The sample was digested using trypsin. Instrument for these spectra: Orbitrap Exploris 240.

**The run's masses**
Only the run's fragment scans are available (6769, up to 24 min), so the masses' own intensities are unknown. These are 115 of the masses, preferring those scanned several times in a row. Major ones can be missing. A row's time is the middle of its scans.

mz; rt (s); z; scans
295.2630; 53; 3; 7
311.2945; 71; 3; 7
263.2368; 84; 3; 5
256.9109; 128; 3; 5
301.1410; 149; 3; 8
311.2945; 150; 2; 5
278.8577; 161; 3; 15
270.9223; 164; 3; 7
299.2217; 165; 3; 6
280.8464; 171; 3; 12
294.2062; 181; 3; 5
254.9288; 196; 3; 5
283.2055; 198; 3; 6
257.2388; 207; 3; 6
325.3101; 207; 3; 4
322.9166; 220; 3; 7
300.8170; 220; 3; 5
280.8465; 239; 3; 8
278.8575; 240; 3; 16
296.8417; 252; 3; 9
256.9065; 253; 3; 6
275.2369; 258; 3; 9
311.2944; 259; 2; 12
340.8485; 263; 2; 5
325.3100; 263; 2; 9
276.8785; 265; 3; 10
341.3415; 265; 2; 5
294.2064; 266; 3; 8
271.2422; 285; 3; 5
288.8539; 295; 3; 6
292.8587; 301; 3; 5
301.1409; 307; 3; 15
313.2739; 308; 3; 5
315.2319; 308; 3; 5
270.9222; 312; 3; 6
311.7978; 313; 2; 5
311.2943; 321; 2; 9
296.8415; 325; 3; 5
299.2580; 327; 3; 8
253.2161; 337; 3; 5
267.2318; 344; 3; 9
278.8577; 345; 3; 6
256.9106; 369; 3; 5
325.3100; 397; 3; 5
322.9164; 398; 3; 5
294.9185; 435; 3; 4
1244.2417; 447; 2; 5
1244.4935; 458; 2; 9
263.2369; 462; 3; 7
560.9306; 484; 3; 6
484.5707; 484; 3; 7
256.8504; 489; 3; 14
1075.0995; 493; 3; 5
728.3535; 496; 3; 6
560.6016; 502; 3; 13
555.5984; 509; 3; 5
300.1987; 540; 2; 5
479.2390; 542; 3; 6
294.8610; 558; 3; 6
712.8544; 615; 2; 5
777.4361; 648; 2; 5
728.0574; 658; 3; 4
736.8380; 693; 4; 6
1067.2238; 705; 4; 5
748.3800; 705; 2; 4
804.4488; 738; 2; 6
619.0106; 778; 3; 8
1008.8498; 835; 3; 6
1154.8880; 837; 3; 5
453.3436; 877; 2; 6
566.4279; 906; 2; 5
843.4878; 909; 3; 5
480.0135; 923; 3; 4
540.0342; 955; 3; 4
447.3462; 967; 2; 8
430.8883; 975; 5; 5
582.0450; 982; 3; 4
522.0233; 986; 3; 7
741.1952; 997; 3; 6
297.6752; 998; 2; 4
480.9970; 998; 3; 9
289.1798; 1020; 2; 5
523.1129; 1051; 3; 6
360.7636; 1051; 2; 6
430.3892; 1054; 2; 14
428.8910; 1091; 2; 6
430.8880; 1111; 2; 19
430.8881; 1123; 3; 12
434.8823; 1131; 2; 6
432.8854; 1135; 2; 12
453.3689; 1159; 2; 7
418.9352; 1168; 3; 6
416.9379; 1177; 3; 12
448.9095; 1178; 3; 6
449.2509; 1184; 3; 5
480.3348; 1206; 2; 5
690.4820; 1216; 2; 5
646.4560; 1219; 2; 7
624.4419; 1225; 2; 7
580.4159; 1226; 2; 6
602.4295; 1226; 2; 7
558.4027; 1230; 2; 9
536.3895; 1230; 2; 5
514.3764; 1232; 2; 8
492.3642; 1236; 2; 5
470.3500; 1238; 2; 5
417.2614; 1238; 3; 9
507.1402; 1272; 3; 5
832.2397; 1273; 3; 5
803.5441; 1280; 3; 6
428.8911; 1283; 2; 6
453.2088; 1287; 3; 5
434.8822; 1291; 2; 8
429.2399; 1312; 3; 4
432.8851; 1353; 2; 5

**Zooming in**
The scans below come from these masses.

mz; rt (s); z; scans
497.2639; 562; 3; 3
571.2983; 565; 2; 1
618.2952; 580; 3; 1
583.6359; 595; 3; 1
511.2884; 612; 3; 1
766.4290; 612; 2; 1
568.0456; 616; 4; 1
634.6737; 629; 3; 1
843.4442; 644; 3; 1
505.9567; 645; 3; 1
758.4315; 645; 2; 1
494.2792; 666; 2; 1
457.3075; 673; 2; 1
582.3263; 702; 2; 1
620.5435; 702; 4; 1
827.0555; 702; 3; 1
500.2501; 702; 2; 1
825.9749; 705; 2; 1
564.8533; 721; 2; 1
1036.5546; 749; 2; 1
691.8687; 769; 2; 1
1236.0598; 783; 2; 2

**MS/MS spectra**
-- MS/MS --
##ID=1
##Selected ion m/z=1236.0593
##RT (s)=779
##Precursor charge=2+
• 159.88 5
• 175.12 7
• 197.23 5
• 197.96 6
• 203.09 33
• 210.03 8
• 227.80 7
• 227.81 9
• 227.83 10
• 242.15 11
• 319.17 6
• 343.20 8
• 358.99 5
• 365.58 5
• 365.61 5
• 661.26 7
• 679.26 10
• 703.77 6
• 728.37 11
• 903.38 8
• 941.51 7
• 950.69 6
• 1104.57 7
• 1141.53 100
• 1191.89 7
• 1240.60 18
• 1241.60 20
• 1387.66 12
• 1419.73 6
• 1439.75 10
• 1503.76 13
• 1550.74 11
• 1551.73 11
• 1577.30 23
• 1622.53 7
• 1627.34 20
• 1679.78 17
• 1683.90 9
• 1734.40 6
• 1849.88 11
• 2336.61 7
Best match: DSQYGAGLEYFVPNSDFYVSGR
ID confidence: 90%
Peaks accounted for: y1 175.12, y3 319.17, y6 728.37, y10 1141.53, y11 1240.60, y12 1387.66, y13 1550.74, y14 1679.78, y16 1849.88, b7 679.26, b7-H2O 661.26, b9-H2O 903.38, AGL internal 242.15, y11 13C 1241.60, y13 13C 1551.73

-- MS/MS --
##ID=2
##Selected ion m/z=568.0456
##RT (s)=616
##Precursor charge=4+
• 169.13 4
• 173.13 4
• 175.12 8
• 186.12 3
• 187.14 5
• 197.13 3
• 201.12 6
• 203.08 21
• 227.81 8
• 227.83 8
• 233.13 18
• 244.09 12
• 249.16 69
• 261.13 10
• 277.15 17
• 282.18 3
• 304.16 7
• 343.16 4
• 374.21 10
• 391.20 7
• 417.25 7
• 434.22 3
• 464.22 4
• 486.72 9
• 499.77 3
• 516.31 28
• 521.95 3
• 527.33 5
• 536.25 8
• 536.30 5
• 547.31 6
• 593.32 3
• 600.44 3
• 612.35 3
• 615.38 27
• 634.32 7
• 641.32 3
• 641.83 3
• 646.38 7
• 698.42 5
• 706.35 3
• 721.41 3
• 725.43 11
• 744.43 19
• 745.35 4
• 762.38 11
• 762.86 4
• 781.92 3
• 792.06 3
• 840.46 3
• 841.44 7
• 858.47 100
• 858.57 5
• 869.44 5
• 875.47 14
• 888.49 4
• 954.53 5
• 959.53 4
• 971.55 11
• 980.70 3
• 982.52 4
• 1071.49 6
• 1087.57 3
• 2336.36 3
Best match: TGNRGYHADVPLENVVIESAK
ID confidence: 90%
Peaks accounted for: y4 434.22, y5 547.31, y6 646.38, b9++ 486.72, b10 1071.49, b10++ 536.25, b12++ 641.32, b14++ 762.86, y2-NH3 201.12

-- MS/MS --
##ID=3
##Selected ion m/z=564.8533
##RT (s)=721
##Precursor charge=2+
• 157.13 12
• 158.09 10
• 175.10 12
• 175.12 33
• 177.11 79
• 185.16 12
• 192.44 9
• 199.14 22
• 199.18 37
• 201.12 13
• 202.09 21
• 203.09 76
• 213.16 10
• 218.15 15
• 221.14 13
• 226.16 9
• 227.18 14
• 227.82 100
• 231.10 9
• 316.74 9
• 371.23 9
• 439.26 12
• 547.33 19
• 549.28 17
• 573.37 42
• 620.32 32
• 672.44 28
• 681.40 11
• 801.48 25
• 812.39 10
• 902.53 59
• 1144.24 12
Best match: LLTEVATILR
ID confidence: 99%
Peaks accounted for: y1 175.12, y5 573.37, y6 672.44, y7 801.48, y8 902.53, b2 227.18, y1-NH3 158.09, b4-H2O 439.26, a2 199.18

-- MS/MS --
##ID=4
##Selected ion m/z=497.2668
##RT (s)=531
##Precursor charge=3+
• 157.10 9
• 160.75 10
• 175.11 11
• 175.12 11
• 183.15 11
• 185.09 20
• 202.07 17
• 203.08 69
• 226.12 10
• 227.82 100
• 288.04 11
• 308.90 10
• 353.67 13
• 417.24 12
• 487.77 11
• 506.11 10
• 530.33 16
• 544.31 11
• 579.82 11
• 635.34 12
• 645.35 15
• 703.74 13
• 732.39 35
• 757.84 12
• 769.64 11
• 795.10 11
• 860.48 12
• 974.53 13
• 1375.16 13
Best match: TTEALNKSDLIER
ID confidence: 99%
Peaks accounted for: y1 175.12, y3 417.24, y4 530.33, y5 645.35, y6 732.39, y7 860.48, y8 974.53, y8++ 487.77, y9++ 544.31, y10++ 579.82, y11-H2O++ 635.34, b2-H2O 185.09, a2 175.11

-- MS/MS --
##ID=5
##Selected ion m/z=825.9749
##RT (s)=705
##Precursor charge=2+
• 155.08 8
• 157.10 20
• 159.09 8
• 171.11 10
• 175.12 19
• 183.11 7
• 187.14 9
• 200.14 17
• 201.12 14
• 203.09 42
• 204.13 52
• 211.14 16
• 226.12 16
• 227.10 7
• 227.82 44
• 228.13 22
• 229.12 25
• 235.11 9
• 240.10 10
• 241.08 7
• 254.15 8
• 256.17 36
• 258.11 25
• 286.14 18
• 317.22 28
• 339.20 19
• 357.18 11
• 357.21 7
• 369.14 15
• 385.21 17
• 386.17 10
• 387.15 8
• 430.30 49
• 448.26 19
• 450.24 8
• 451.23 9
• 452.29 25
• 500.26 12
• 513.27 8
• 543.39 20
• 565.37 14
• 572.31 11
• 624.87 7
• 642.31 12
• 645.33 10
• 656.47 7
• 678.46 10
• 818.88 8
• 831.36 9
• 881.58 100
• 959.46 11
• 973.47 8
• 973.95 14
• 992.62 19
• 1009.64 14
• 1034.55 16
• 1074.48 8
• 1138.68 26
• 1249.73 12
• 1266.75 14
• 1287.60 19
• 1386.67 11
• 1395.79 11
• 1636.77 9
Best match: GVVEQEQPQLILLGK
ID confidence: 99%
Peaks accounted for: y2 204.13, y3 317.22, y4 430.30, y5 543.39, y6 656.47, y8 881.58, y9 1009.64, y10 1138.68, y11 1266.75, y12 1395.79, b2 157.10, b3 256.17, b4 385.21, b5 513.27, b6 642.31, y9-NH3 992.62, y11-H2O++ 624.87, a4 357.21, LG internal 171.11, VE-CO internal 201.12, QP internal 226.12, VE internal 229.12, EQ-H2O internal 240.10, EQ internal 258.11, PQL internal 339.20, VEQ internal 357.18, EQE-H2O internal 369.14, QEQ internal 386.17, EQE internal 387.15, PQLI internal 452.29, PQLIL internal 565.37, PQLILL internal 678.46

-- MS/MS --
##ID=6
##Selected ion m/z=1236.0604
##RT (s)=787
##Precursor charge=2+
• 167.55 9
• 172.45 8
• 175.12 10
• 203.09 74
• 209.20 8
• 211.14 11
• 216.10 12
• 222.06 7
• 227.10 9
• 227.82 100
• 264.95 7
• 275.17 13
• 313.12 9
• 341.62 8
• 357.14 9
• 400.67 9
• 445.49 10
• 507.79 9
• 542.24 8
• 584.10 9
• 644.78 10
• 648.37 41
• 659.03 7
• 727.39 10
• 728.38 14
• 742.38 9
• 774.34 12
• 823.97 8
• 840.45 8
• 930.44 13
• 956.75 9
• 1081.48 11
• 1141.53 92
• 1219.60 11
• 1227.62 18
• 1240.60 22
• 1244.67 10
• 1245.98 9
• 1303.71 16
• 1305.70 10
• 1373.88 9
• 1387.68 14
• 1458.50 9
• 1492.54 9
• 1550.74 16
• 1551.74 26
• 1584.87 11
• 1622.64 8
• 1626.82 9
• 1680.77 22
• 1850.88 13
The same precursor as scan 1 and at about the same time. Recurring here: scan 1's y1, y6, y10, y11, y12 and y13.
Best match: DSQYGAGLEYFVPNSDFYVSGR
ID confidence: 90%
Peaks accounted for: y1 175.12, y6 728.38, y8 930.44, y10 1141.53, y11 1240.60, y12 1387.68, y13 1550.74, b3-H2O 313.12, b8-H2O 774.34, y13 13C 1551.74

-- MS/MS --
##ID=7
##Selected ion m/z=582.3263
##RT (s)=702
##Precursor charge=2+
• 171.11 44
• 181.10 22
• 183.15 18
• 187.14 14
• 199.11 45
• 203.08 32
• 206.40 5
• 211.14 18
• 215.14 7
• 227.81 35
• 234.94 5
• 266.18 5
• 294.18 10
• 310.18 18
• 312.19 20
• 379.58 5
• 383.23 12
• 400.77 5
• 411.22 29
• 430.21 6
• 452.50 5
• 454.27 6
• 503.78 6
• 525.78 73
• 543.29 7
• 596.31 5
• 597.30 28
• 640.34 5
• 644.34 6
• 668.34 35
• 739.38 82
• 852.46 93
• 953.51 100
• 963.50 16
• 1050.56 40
Best match: IPTLAAWTYK
ID confidence: 99%
Peaks accounted for: y2 310.18, y3 411.22, y4 597.30, y5 668.34, y6 739.38, y7 852.46, y8 953.51, y9 1050.56, y9++ 525.78, b2 211.14, b3 312.19, b3-H2O 294.18, a2 183.15, PT-CO internal 171.11, PT-H2O internal 181.10, TL-CO internal 187.14, PT internal 199.11, TL internal 215.14, PTLA internal 383.23, AAWT internal 430.21, PTLAA internal 454.27, PTLAAW internal 640.34

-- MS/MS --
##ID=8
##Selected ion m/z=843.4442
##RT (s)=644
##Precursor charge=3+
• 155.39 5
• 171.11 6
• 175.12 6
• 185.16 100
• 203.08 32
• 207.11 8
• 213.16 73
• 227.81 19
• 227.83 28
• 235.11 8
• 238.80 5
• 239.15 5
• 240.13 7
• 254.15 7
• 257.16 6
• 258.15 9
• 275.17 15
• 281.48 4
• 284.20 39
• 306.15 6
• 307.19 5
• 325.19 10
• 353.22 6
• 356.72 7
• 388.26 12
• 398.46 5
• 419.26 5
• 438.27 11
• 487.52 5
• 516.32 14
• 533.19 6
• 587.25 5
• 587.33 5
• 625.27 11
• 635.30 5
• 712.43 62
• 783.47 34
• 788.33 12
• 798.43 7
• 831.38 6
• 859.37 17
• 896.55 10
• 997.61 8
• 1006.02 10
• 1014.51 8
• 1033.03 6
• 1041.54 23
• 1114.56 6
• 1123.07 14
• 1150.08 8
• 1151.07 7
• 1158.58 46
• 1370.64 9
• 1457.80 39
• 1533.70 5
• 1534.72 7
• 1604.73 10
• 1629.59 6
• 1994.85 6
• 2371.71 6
Best match: IVAYASNSQHPSEFTIAPVGAIQK
ID confidence: 99%
Peaks accounted for: y2 275.17, y3 388.26, y5 516.32, y7 712.43, y7++ 356.72, y8 783.47, y9 896.55, y10 997.61, y14 1457.80, y19++ 1006.02, y20++ 1041.54, y21++ 1123.07, y22++ 1158.58, b2 213.16, b3 284.20, y2-H2O 257.16, y2-NH3 258.15, y20-NH3++ 1033.03, y21-NH3++ 1114.56, y22-NH3++ 1150.08, a2 185.16, VA internal 171.11, AY-CO internal 207.11, AY internal 235.11, PVG internal 254.15, AYA internal 306.15, APVG internal 325.19, PVGAI internal 438.27

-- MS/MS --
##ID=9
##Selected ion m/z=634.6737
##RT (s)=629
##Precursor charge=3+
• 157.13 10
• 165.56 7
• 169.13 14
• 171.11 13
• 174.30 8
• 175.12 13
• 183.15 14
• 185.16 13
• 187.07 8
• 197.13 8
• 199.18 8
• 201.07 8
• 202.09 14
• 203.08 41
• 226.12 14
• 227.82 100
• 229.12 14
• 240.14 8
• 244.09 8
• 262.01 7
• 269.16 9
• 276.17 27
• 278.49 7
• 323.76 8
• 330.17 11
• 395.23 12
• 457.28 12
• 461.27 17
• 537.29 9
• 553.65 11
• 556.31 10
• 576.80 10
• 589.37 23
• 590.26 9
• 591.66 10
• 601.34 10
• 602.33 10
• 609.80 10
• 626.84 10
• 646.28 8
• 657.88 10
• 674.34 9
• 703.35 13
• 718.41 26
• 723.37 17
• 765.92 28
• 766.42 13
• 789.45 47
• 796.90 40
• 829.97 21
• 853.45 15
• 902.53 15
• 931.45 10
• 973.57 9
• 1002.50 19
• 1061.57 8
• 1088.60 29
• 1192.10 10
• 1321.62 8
Best match: VPLFVQQEESVRVDTR
ID confidence: 90%
Peaks accounted for: y1 175.12, y2 276.17, y10++ 609.80, y12++ 723.37, y13++ 796.90, y14++ 853.45, b2 197.13, b4 457.28, a2 169.13

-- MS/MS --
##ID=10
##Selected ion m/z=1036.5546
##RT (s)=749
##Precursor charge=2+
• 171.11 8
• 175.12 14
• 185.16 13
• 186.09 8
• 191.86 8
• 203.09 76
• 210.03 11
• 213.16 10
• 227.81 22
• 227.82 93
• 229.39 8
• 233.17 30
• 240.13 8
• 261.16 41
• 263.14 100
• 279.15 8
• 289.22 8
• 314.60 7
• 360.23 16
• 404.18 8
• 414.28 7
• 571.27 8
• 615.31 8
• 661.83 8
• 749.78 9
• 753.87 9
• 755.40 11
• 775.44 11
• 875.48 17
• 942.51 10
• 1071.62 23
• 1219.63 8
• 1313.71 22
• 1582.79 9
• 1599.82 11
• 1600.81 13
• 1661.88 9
Best match: FIVLGDNPNNLTSLDALQK
ID confidence: 90%
Peaks accounted for: y8 875.48, y12 1313.71, y15 1599.82, b2 261.16, b3 360.23, y15-NH3 1582.79, a2 233.17, y15 13C 1600.81

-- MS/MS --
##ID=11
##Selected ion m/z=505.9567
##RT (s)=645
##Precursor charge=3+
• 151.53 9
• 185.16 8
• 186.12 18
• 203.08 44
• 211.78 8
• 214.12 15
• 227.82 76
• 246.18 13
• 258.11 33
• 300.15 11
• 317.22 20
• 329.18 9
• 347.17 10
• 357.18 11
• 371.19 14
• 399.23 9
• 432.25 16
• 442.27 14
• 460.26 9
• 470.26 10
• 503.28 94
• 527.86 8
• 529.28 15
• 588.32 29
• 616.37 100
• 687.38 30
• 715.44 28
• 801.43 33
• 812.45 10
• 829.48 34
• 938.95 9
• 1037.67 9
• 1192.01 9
Best match: SKMIAGVNVLADAVK
ID confidence: 99%
Peaks accounted for: y2 246.18, y3 317.22, y4 432.25, y5 503.28, y6 616.37, y7 715.44, y8 829.48, b3 347.17, b4 460.26, b6 588.32, b7 687.38, b8 801.43, y8-NH3 812.45, VN-CO internal 186.12, VN internal 214.12, ADA internal 258.11, LAD internal 300.15, ADAV internal 357.18, LADA internal 371.19, VLAD internal 399.23

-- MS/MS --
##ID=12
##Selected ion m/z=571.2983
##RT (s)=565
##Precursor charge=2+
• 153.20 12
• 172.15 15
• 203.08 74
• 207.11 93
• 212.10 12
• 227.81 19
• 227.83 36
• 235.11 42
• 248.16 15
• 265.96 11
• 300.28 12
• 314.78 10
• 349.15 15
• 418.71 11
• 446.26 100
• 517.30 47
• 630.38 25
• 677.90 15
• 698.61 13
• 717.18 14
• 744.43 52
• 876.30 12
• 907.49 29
Best match: YAYNLAPTTK
ID confidence: 99%
Peaks accounted for: y2 248.16, y4 446.26, y5 517.30, y6 630.38, y7 744.43, y8 907.49, b2 235.11, a2 207.11, AYN internal 349.15

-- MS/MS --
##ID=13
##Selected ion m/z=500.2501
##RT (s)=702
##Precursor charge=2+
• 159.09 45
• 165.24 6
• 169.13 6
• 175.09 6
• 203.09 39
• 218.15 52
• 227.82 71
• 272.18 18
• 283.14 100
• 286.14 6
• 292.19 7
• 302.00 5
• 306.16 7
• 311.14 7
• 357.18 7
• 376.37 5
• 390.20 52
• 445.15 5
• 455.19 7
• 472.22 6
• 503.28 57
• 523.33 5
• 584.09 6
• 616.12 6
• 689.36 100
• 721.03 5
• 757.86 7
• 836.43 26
Best match: YFWLGDAK
ID confidence: 99%
Peaks accounted for: y2 218.15, y4 390.20, y5 503.28, y6 689.36, y7 836.43, b2 311.14, a2 283.14, LGD internal 286.14, LGDA internal 357.18, WLGD internal 472.22, Imm-W 159.09

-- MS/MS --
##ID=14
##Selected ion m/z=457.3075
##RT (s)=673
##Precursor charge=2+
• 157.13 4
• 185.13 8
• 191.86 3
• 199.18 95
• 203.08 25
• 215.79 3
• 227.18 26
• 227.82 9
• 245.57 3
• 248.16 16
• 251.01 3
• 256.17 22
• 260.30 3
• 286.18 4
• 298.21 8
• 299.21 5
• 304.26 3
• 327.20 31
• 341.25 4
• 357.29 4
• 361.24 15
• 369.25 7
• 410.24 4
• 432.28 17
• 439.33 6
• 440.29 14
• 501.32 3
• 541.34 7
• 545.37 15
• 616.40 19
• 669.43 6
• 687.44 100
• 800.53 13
Best match: LLAALALTK
ID confidence: 99%
Peaks accounted for: y2 248.16, y3 361.24, y4 432.28, y5 545.37, y6 616.40, y7 687.44, y8 800.53, b2 227.18, b3 298.21, b4 369.25, y7-H2O 669.43, a2 199.18, a4 341.25, LA-CO internal 157.13, LA internal 185.13, LAA internal 256.17, ALT internal 286.18, AALA internal 327.20

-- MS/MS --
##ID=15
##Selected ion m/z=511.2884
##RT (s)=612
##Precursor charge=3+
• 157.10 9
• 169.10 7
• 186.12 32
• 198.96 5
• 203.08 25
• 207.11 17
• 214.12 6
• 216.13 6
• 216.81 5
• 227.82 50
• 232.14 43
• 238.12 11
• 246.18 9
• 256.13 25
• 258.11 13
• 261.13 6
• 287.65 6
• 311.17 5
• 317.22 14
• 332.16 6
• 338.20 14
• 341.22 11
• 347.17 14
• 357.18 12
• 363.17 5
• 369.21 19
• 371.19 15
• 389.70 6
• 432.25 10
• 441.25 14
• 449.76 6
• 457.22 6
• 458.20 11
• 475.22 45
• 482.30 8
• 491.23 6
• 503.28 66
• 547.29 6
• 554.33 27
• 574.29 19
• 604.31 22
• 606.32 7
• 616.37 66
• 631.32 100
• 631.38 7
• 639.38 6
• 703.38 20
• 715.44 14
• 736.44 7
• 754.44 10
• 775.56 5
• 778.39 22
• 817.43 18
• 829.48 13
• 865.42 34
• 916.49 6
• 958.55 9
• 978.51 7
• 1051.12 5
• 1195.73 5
Against scan 11, this peptide measures about 16.00 Da heavier. The peaks in common include scan 11's y2, y3, y4, y5, y6, y7 and y8. Moved by the same mass: that scan's b3 to 363.17, b6 to 604.31, b7 to 703.38, b8 to 817.43.
Best match: SKM[+15.9949]IAGVNVLADAVK
ID confidence: 99%
Peaks accounted for: y2 246.18, y3 317.22, y4 432.25, y5 503.28, y6 616.37, y7 715.44, y8 829.48, b2 216.13, b3 363.17, b5 547.29, b6 604.31, b7 703.38, b8 817.43, b9 916.49, ADA internal 258.11, M[+15.9949]IA internal 332.16, IAGV internal 341.22, ADAV internal 357.18, LADA internal 371.19

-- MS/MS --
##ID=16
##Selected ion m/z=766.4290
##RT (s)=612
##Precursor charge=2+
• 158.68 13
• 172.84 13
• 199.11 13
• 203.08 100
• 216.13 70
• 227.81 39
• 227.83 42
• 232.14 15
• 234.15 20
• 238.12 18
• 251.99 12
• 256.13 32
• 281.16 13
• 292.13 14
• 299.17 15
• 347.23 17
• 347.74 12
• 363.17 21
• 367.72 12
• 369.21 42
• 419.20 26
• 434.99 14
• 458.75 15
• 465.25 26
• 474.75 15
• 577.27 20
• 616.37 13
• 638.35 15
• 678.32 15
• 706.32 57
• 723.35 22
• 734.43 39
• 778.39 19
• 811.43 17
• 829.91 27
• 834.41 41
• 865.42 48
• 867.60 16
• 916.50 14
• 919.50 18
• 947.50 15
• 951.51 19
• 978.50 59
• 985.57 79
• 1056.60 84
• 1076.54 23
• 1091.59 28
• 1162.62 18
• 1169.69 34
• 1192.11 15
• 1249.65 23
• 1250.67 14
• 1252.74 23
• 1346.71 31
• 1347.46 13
Same neutral mass as scan 15, at another charge and at about the same time. The peaks in common include that scan's b2, b3, b9 and y6.
Best match: SKM[+15.9949]IAGVNVLADAVK
ID confidence: 90%
Peaks accounted for: y6 616.37, y10 985.57, y11 1056.60, y12 1169.69, b2 216.13, b3 363.17, b9 916.50, b9++ 458.75, b2-NH3 199.11, b3-CH4SO 299.17, precursor-CH4SO++ 734.43
Likely interfering peptide: RFDTGEKIEGPNAELYQLSK/3 at m/z 765.73, with y2 234.15, y3 347.23, b3 419.20, b5 577.27, y5 638.35, b6 706.32, b7 834.41, b8 947.50

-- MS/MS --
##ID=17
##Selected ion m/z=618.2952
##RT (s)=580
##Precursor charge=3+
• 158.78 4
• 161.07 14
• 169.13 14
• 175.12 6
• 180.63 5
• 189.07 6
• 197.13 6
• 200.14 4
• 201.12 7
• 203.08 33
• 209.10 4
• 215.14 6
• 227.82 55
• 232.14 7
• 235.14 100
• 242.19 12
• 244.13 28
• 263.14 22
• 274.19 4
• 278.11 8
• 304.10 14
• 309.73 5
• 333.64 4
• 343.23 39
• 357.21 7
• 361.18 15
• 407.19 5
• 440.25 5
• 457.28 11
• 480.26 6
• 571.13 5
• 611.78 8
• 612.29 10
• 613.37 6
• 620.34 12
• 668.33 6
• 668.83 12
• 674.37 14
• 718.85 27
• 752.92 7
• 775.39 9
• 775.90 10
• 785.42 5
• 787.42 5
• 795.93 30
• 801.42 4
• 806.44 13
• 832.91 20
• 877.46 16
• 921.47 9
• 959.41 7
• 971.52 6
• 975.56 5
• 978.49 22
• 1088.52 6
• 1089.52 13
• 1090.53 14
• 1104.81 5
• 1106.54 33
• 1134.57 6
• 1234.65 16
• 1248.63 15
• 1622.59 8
Best match: GMDITITTTARTDDEGR
ID confidence: 99%
Peaks accounted for: y1 175.12, y2 232.14, y3 361.18, y11++ 611.78, y12++ 668.33, y13++ 718.85, y14++ 775.39, y15++ 832.91, b2 189.07, b3 304.10, a2 161.07, precursor-H2O+++ 612.29, y14++ 13C 775.90

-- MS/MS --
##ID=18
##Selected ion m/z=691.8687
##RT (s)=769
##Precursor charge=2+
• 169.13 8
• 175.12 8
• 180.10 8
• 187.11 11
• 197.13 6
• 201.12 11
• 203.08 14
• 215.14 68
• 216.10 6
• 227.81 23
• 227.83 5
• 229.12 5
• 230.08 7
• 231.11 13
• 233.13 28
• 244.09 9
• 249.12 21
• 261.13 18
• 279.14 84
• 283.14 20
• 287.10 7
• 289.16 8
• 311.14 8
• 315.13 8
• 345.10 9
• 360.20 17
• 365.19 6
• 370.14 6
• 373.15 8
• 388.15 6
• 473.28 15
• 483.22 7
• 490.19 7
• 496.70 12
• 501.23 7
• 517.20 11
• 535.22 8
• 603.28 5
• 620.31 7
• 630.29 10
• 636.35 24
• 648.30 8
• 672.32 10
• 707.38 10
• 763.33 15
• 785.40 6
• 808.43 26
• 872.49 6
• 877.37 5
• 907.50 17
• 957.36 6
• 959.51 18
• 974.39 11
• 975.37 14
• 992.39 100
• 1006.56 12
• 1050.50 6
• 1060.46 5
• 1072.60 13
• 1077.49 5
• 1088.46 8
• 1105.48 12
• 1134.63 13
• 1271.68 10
Best match: FYLSLEDNLLR
ID confidence: 90%
Peaks accounted for: y1 175.12, y7 872.49, y8 959.51, y9 1072.60, b2 311.14, a2 283.14

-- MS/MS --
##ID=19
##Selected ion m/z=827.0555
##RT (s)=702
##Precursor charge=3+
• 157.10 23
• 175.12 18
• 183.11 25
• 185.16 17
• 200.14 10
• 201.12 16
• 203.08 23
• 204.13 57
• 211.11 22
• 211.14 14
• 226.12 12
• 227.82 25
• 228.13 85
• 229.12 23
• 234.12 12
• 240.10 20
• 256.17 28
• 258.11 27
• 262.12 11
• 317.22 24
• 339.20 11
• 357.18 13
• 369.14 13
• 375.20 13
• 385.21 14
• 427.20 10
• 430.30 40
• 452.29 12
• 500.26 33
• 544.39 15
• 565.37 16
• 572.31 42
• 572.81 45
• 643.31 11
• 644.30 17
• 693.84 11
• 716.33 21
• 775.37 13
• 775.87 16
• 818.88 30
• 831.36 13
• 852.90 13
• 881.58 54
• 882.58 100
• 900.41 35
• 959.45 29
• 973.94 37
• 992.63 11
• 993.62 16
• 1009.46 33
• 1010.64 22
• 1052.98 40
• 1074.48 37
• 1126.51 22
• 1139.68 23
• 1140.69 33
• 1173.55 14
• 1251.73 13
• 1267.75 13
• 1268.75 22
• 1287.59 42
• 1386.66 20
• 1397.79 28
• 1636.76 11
Best match: LNFSAFYSYVNVDKDTDSTHR
ID confidence: 99%
Peaks accounted for: y1 175.12, y4 500.26, y6 716.33, y7 831.36, y8 959.45, y9 1074.48, y10 1173.55, y11 1287.59, y11++ 644.30, y12 1386.66, y12++ 693.84, y13++ 775.37, y14 1636.76, y14++ 818.88, y15++ 900.41, y16++ 973.94, y17++ 1009.46, y18++ 1052.98, y19++ 1126.51, b2 228.13, b3 375.20, b2-NH3 211.11, a2 200.14, y13++ 13C 775.87
Likely interfering peptide: GVVEQEQPQLILLGK/2 at m/z 825.97, with b2 157.10, y2 204.13, b3 256.17, y3 317.22, b4 385.21, y4 430.30, y8 881.58

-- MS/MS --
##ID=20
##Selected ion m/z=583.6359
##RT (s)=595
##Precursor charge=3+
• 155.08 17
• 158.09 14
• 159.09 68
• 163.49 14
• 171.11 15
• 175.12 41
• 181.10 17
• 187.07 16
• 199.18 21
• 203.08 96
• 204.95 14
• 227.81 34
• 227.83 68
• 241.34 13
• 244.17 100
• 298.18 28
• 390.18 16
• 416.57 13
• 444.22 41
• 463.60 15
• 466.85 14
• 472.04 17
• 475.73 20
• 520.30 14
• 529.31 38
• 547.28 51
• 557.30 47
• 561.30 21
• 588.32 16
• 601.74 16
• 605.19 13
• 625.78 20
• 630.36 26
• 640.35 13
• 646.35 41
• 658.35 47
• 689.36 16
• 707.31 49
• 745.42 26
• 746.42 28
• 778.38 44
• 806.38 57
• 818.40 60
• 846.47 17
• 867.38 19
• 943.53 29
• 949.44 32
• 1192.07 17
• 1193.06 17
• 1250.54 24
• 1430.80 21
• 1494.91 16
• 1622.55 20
Best match: NRYDASVPTVVGEVSR
ID confidence: 99%
Peaks accounted for: y1 175.12, y5 547.28, y6 646.35, y7 745.42, y8 846.47, y9 943.53, y13++ 658.35, b6 707.31, b7 806.38, y1-NH3 158.09, a7 778.38, VPT internal 298.18

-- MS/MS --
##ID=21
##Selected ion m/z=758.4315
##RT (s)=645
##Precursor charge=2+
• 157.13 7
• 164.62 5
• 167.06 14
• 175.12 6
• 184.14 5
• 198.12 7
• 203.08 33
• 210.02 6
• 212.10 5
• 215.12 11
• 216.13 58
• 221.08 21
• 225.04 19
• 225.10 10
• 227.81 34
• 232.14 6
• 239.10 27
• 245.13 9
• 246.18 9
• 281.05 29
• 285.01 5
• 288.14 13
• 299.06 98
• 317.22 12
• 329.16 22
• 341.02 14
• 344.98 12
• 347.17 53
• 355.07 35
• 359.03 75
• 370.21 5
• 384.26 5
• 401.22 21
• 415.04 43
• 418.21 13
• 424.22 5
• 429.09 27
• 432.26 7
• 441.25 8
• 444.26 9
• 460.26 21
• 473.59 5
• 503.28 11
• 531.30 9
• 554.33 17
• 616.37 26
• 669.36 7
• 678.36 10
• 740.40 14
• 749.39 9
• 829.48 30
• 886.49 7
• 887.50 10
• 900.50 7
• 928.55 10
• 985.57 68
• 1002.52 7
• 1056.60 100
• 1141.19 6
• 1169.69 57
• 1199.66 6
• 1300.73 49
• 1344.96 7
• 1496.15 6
Same neutral mass as scan 11, in a different charge state and at about the same time. Shared peaks include that scan's b3, b4, y2, y3, y5, y6 and y8.
Best match: SKMIAGVNVLADAVK
ID confidence: 99%
Peaks accounted for: y2 246.18, y3 317.22, y5 503.28, y6 616.37, y8 829.48, y9 928.55, y10 985.57, y11 1056.60, y12 1169.69, y13 1300.73, b2 216.13, b3 347.17, b4 460.26, b5 531.30, b8++ 401.22, b9 900.50, b2-H2O 198.12, b3-H2O 329.16, a4 432.26, MI internal 245.13, GVNV internal 370.21, KMIA internal 444.26

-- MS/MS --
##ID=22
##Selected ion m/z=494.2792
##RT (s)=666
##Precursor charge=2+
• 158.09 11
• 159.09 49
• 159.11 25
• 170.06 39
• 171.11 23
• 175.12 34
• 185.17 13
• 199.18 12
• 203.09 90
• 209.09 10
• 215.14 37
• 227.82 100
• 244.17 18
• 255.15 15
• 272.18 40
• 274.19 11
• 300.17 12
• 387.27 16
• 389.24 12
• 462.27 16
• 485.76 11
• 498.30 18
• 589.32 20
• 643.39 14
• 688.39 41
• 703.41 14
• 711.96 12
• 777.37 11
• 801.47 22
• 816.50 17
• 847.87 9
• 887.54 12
Best match: WLVAELEK
ID confidence: 40%
Not ruled out: WLVAEIEK 40%
Peaks accounted for (top candidate): y3 389.24, y5 589.32, y6 688.39, y7 801.47, b2 300.17, a2 272.18, precursor-NH3++ 485.76, Imm-W 159.09

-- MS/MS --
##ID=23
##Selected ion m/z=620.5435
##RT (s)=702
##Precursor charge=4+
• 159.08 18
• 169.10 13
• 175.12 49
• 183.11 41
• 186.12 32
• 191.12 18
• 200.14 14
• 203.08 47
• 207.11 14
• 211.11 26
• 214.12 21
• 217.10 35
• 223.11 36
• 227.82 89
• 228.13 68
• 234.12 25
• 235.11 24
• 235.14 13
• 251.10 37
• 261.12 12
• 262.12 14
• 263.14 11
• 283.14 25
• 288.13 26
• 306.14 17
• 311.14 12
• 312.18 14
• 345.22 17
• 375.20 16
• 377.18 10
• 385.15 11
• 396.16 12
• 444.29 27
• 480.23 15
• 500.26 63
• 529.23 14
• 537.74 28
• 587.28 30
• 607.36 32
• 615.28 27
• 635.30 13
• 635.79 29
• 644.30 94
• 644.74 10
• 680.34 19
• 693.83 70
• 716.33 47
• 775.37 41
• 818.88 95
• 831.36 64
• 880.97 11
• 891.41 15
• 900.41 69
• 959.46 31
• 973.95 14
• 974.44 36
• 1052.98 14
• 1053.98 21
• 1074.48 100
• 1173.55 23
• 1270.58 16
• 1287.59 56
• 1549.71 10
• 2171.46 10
The same neutral mass as scan 19, at another charge and at about the same time. Recurring here: that scan's y11, y11++, y12++, y13++, y14++, y15++, y16++ and y18++.
Best match: LNFSAFYSYVNVDKDTDSTHR
ID confidence: 99%
Peaks accounted for: y1 175.12, y2 312.18, y3++ 207.11, y4 500.26, y5 615.28, y6 716.33, y7 831.36, y8 959.46, y8++ 480.23, y9 1074.48, y9++ 537.74, y10 1173.55, y10++ 587.28, y11 1287.59, y11++ 644.30, y12++ 693.83, y13 1549.71, y13++ 775.37, y14++ 818.88, y15++ 900.41, y16++ 973.95, y18++ 1052.98, b2 228.13, b3 375.20, b6 680.34, y9-NH3++ 529.23, y11-NH3 1270.58, y11-H2O++ 635.30, y11-NH3++ 635.79, y15-H2O++ 891.41, b2-NH3 211.11, a2 200.14, SA internal 159.08, VN-CO internal 186.12, VN internal 214.12, FS-H2O internal 217.10, YS-CO internal 223.11, NF-CO internal 234.12, FS internal 235.11, YV-CO internal 235.14, YS internal 251.10, NF internal 262.12, YV internal 263.14, FY-CO internal 283.14, FSA-H2O internal 288.13, FSA internal 306.14, FY internal 311.14, YVN internal 377.18

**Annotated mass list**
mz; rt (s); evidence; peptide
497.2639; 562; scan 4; TTEALNKSDLIER
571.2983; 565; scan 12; YAYNLAPTTK
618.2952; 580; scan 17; GMDITITTTARTDDEGR
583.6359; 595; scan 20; NRYDASVPTVVGEVSR
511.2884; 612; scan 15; SKM[+15.9949]IAGVNVLADAVK
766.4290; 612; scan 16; SKM[+15.9949]IAGVNVLADAVK
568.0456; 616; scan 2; TGNRGYHADVPLENVVIESAK
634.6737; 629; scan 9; VPLFVQQEESVRVDTR
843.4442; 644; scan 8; IVAYASNSQHPSEFTIAPVGAIQK
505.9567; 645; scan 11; SKMIAGVNVLADAVK
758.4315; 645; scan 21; SKMIAGVNVLADAVK
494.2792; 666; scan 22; WLVAELEK (I or L uncertain)
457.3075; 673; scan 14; LLAALALTK
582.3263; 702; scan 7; IPTLAAWTYK
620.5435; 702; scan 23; LNFSAFYSYVNVDKDTDSTHR
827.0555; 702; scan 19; LNFSAFYSYVNVDKDTDSTHR
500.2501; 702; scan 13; YFWLGDAK
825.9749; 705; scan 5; GVVEQEQPQLILLGK
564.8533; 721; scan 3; LLTEVATILR
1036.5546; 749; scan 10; FIVLGDNPNNLTSLDALQK
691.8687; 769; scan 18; FYLSLEDNLLR
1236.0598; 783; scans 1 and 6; DSQYGAGLEYFVPNSDFYVSGR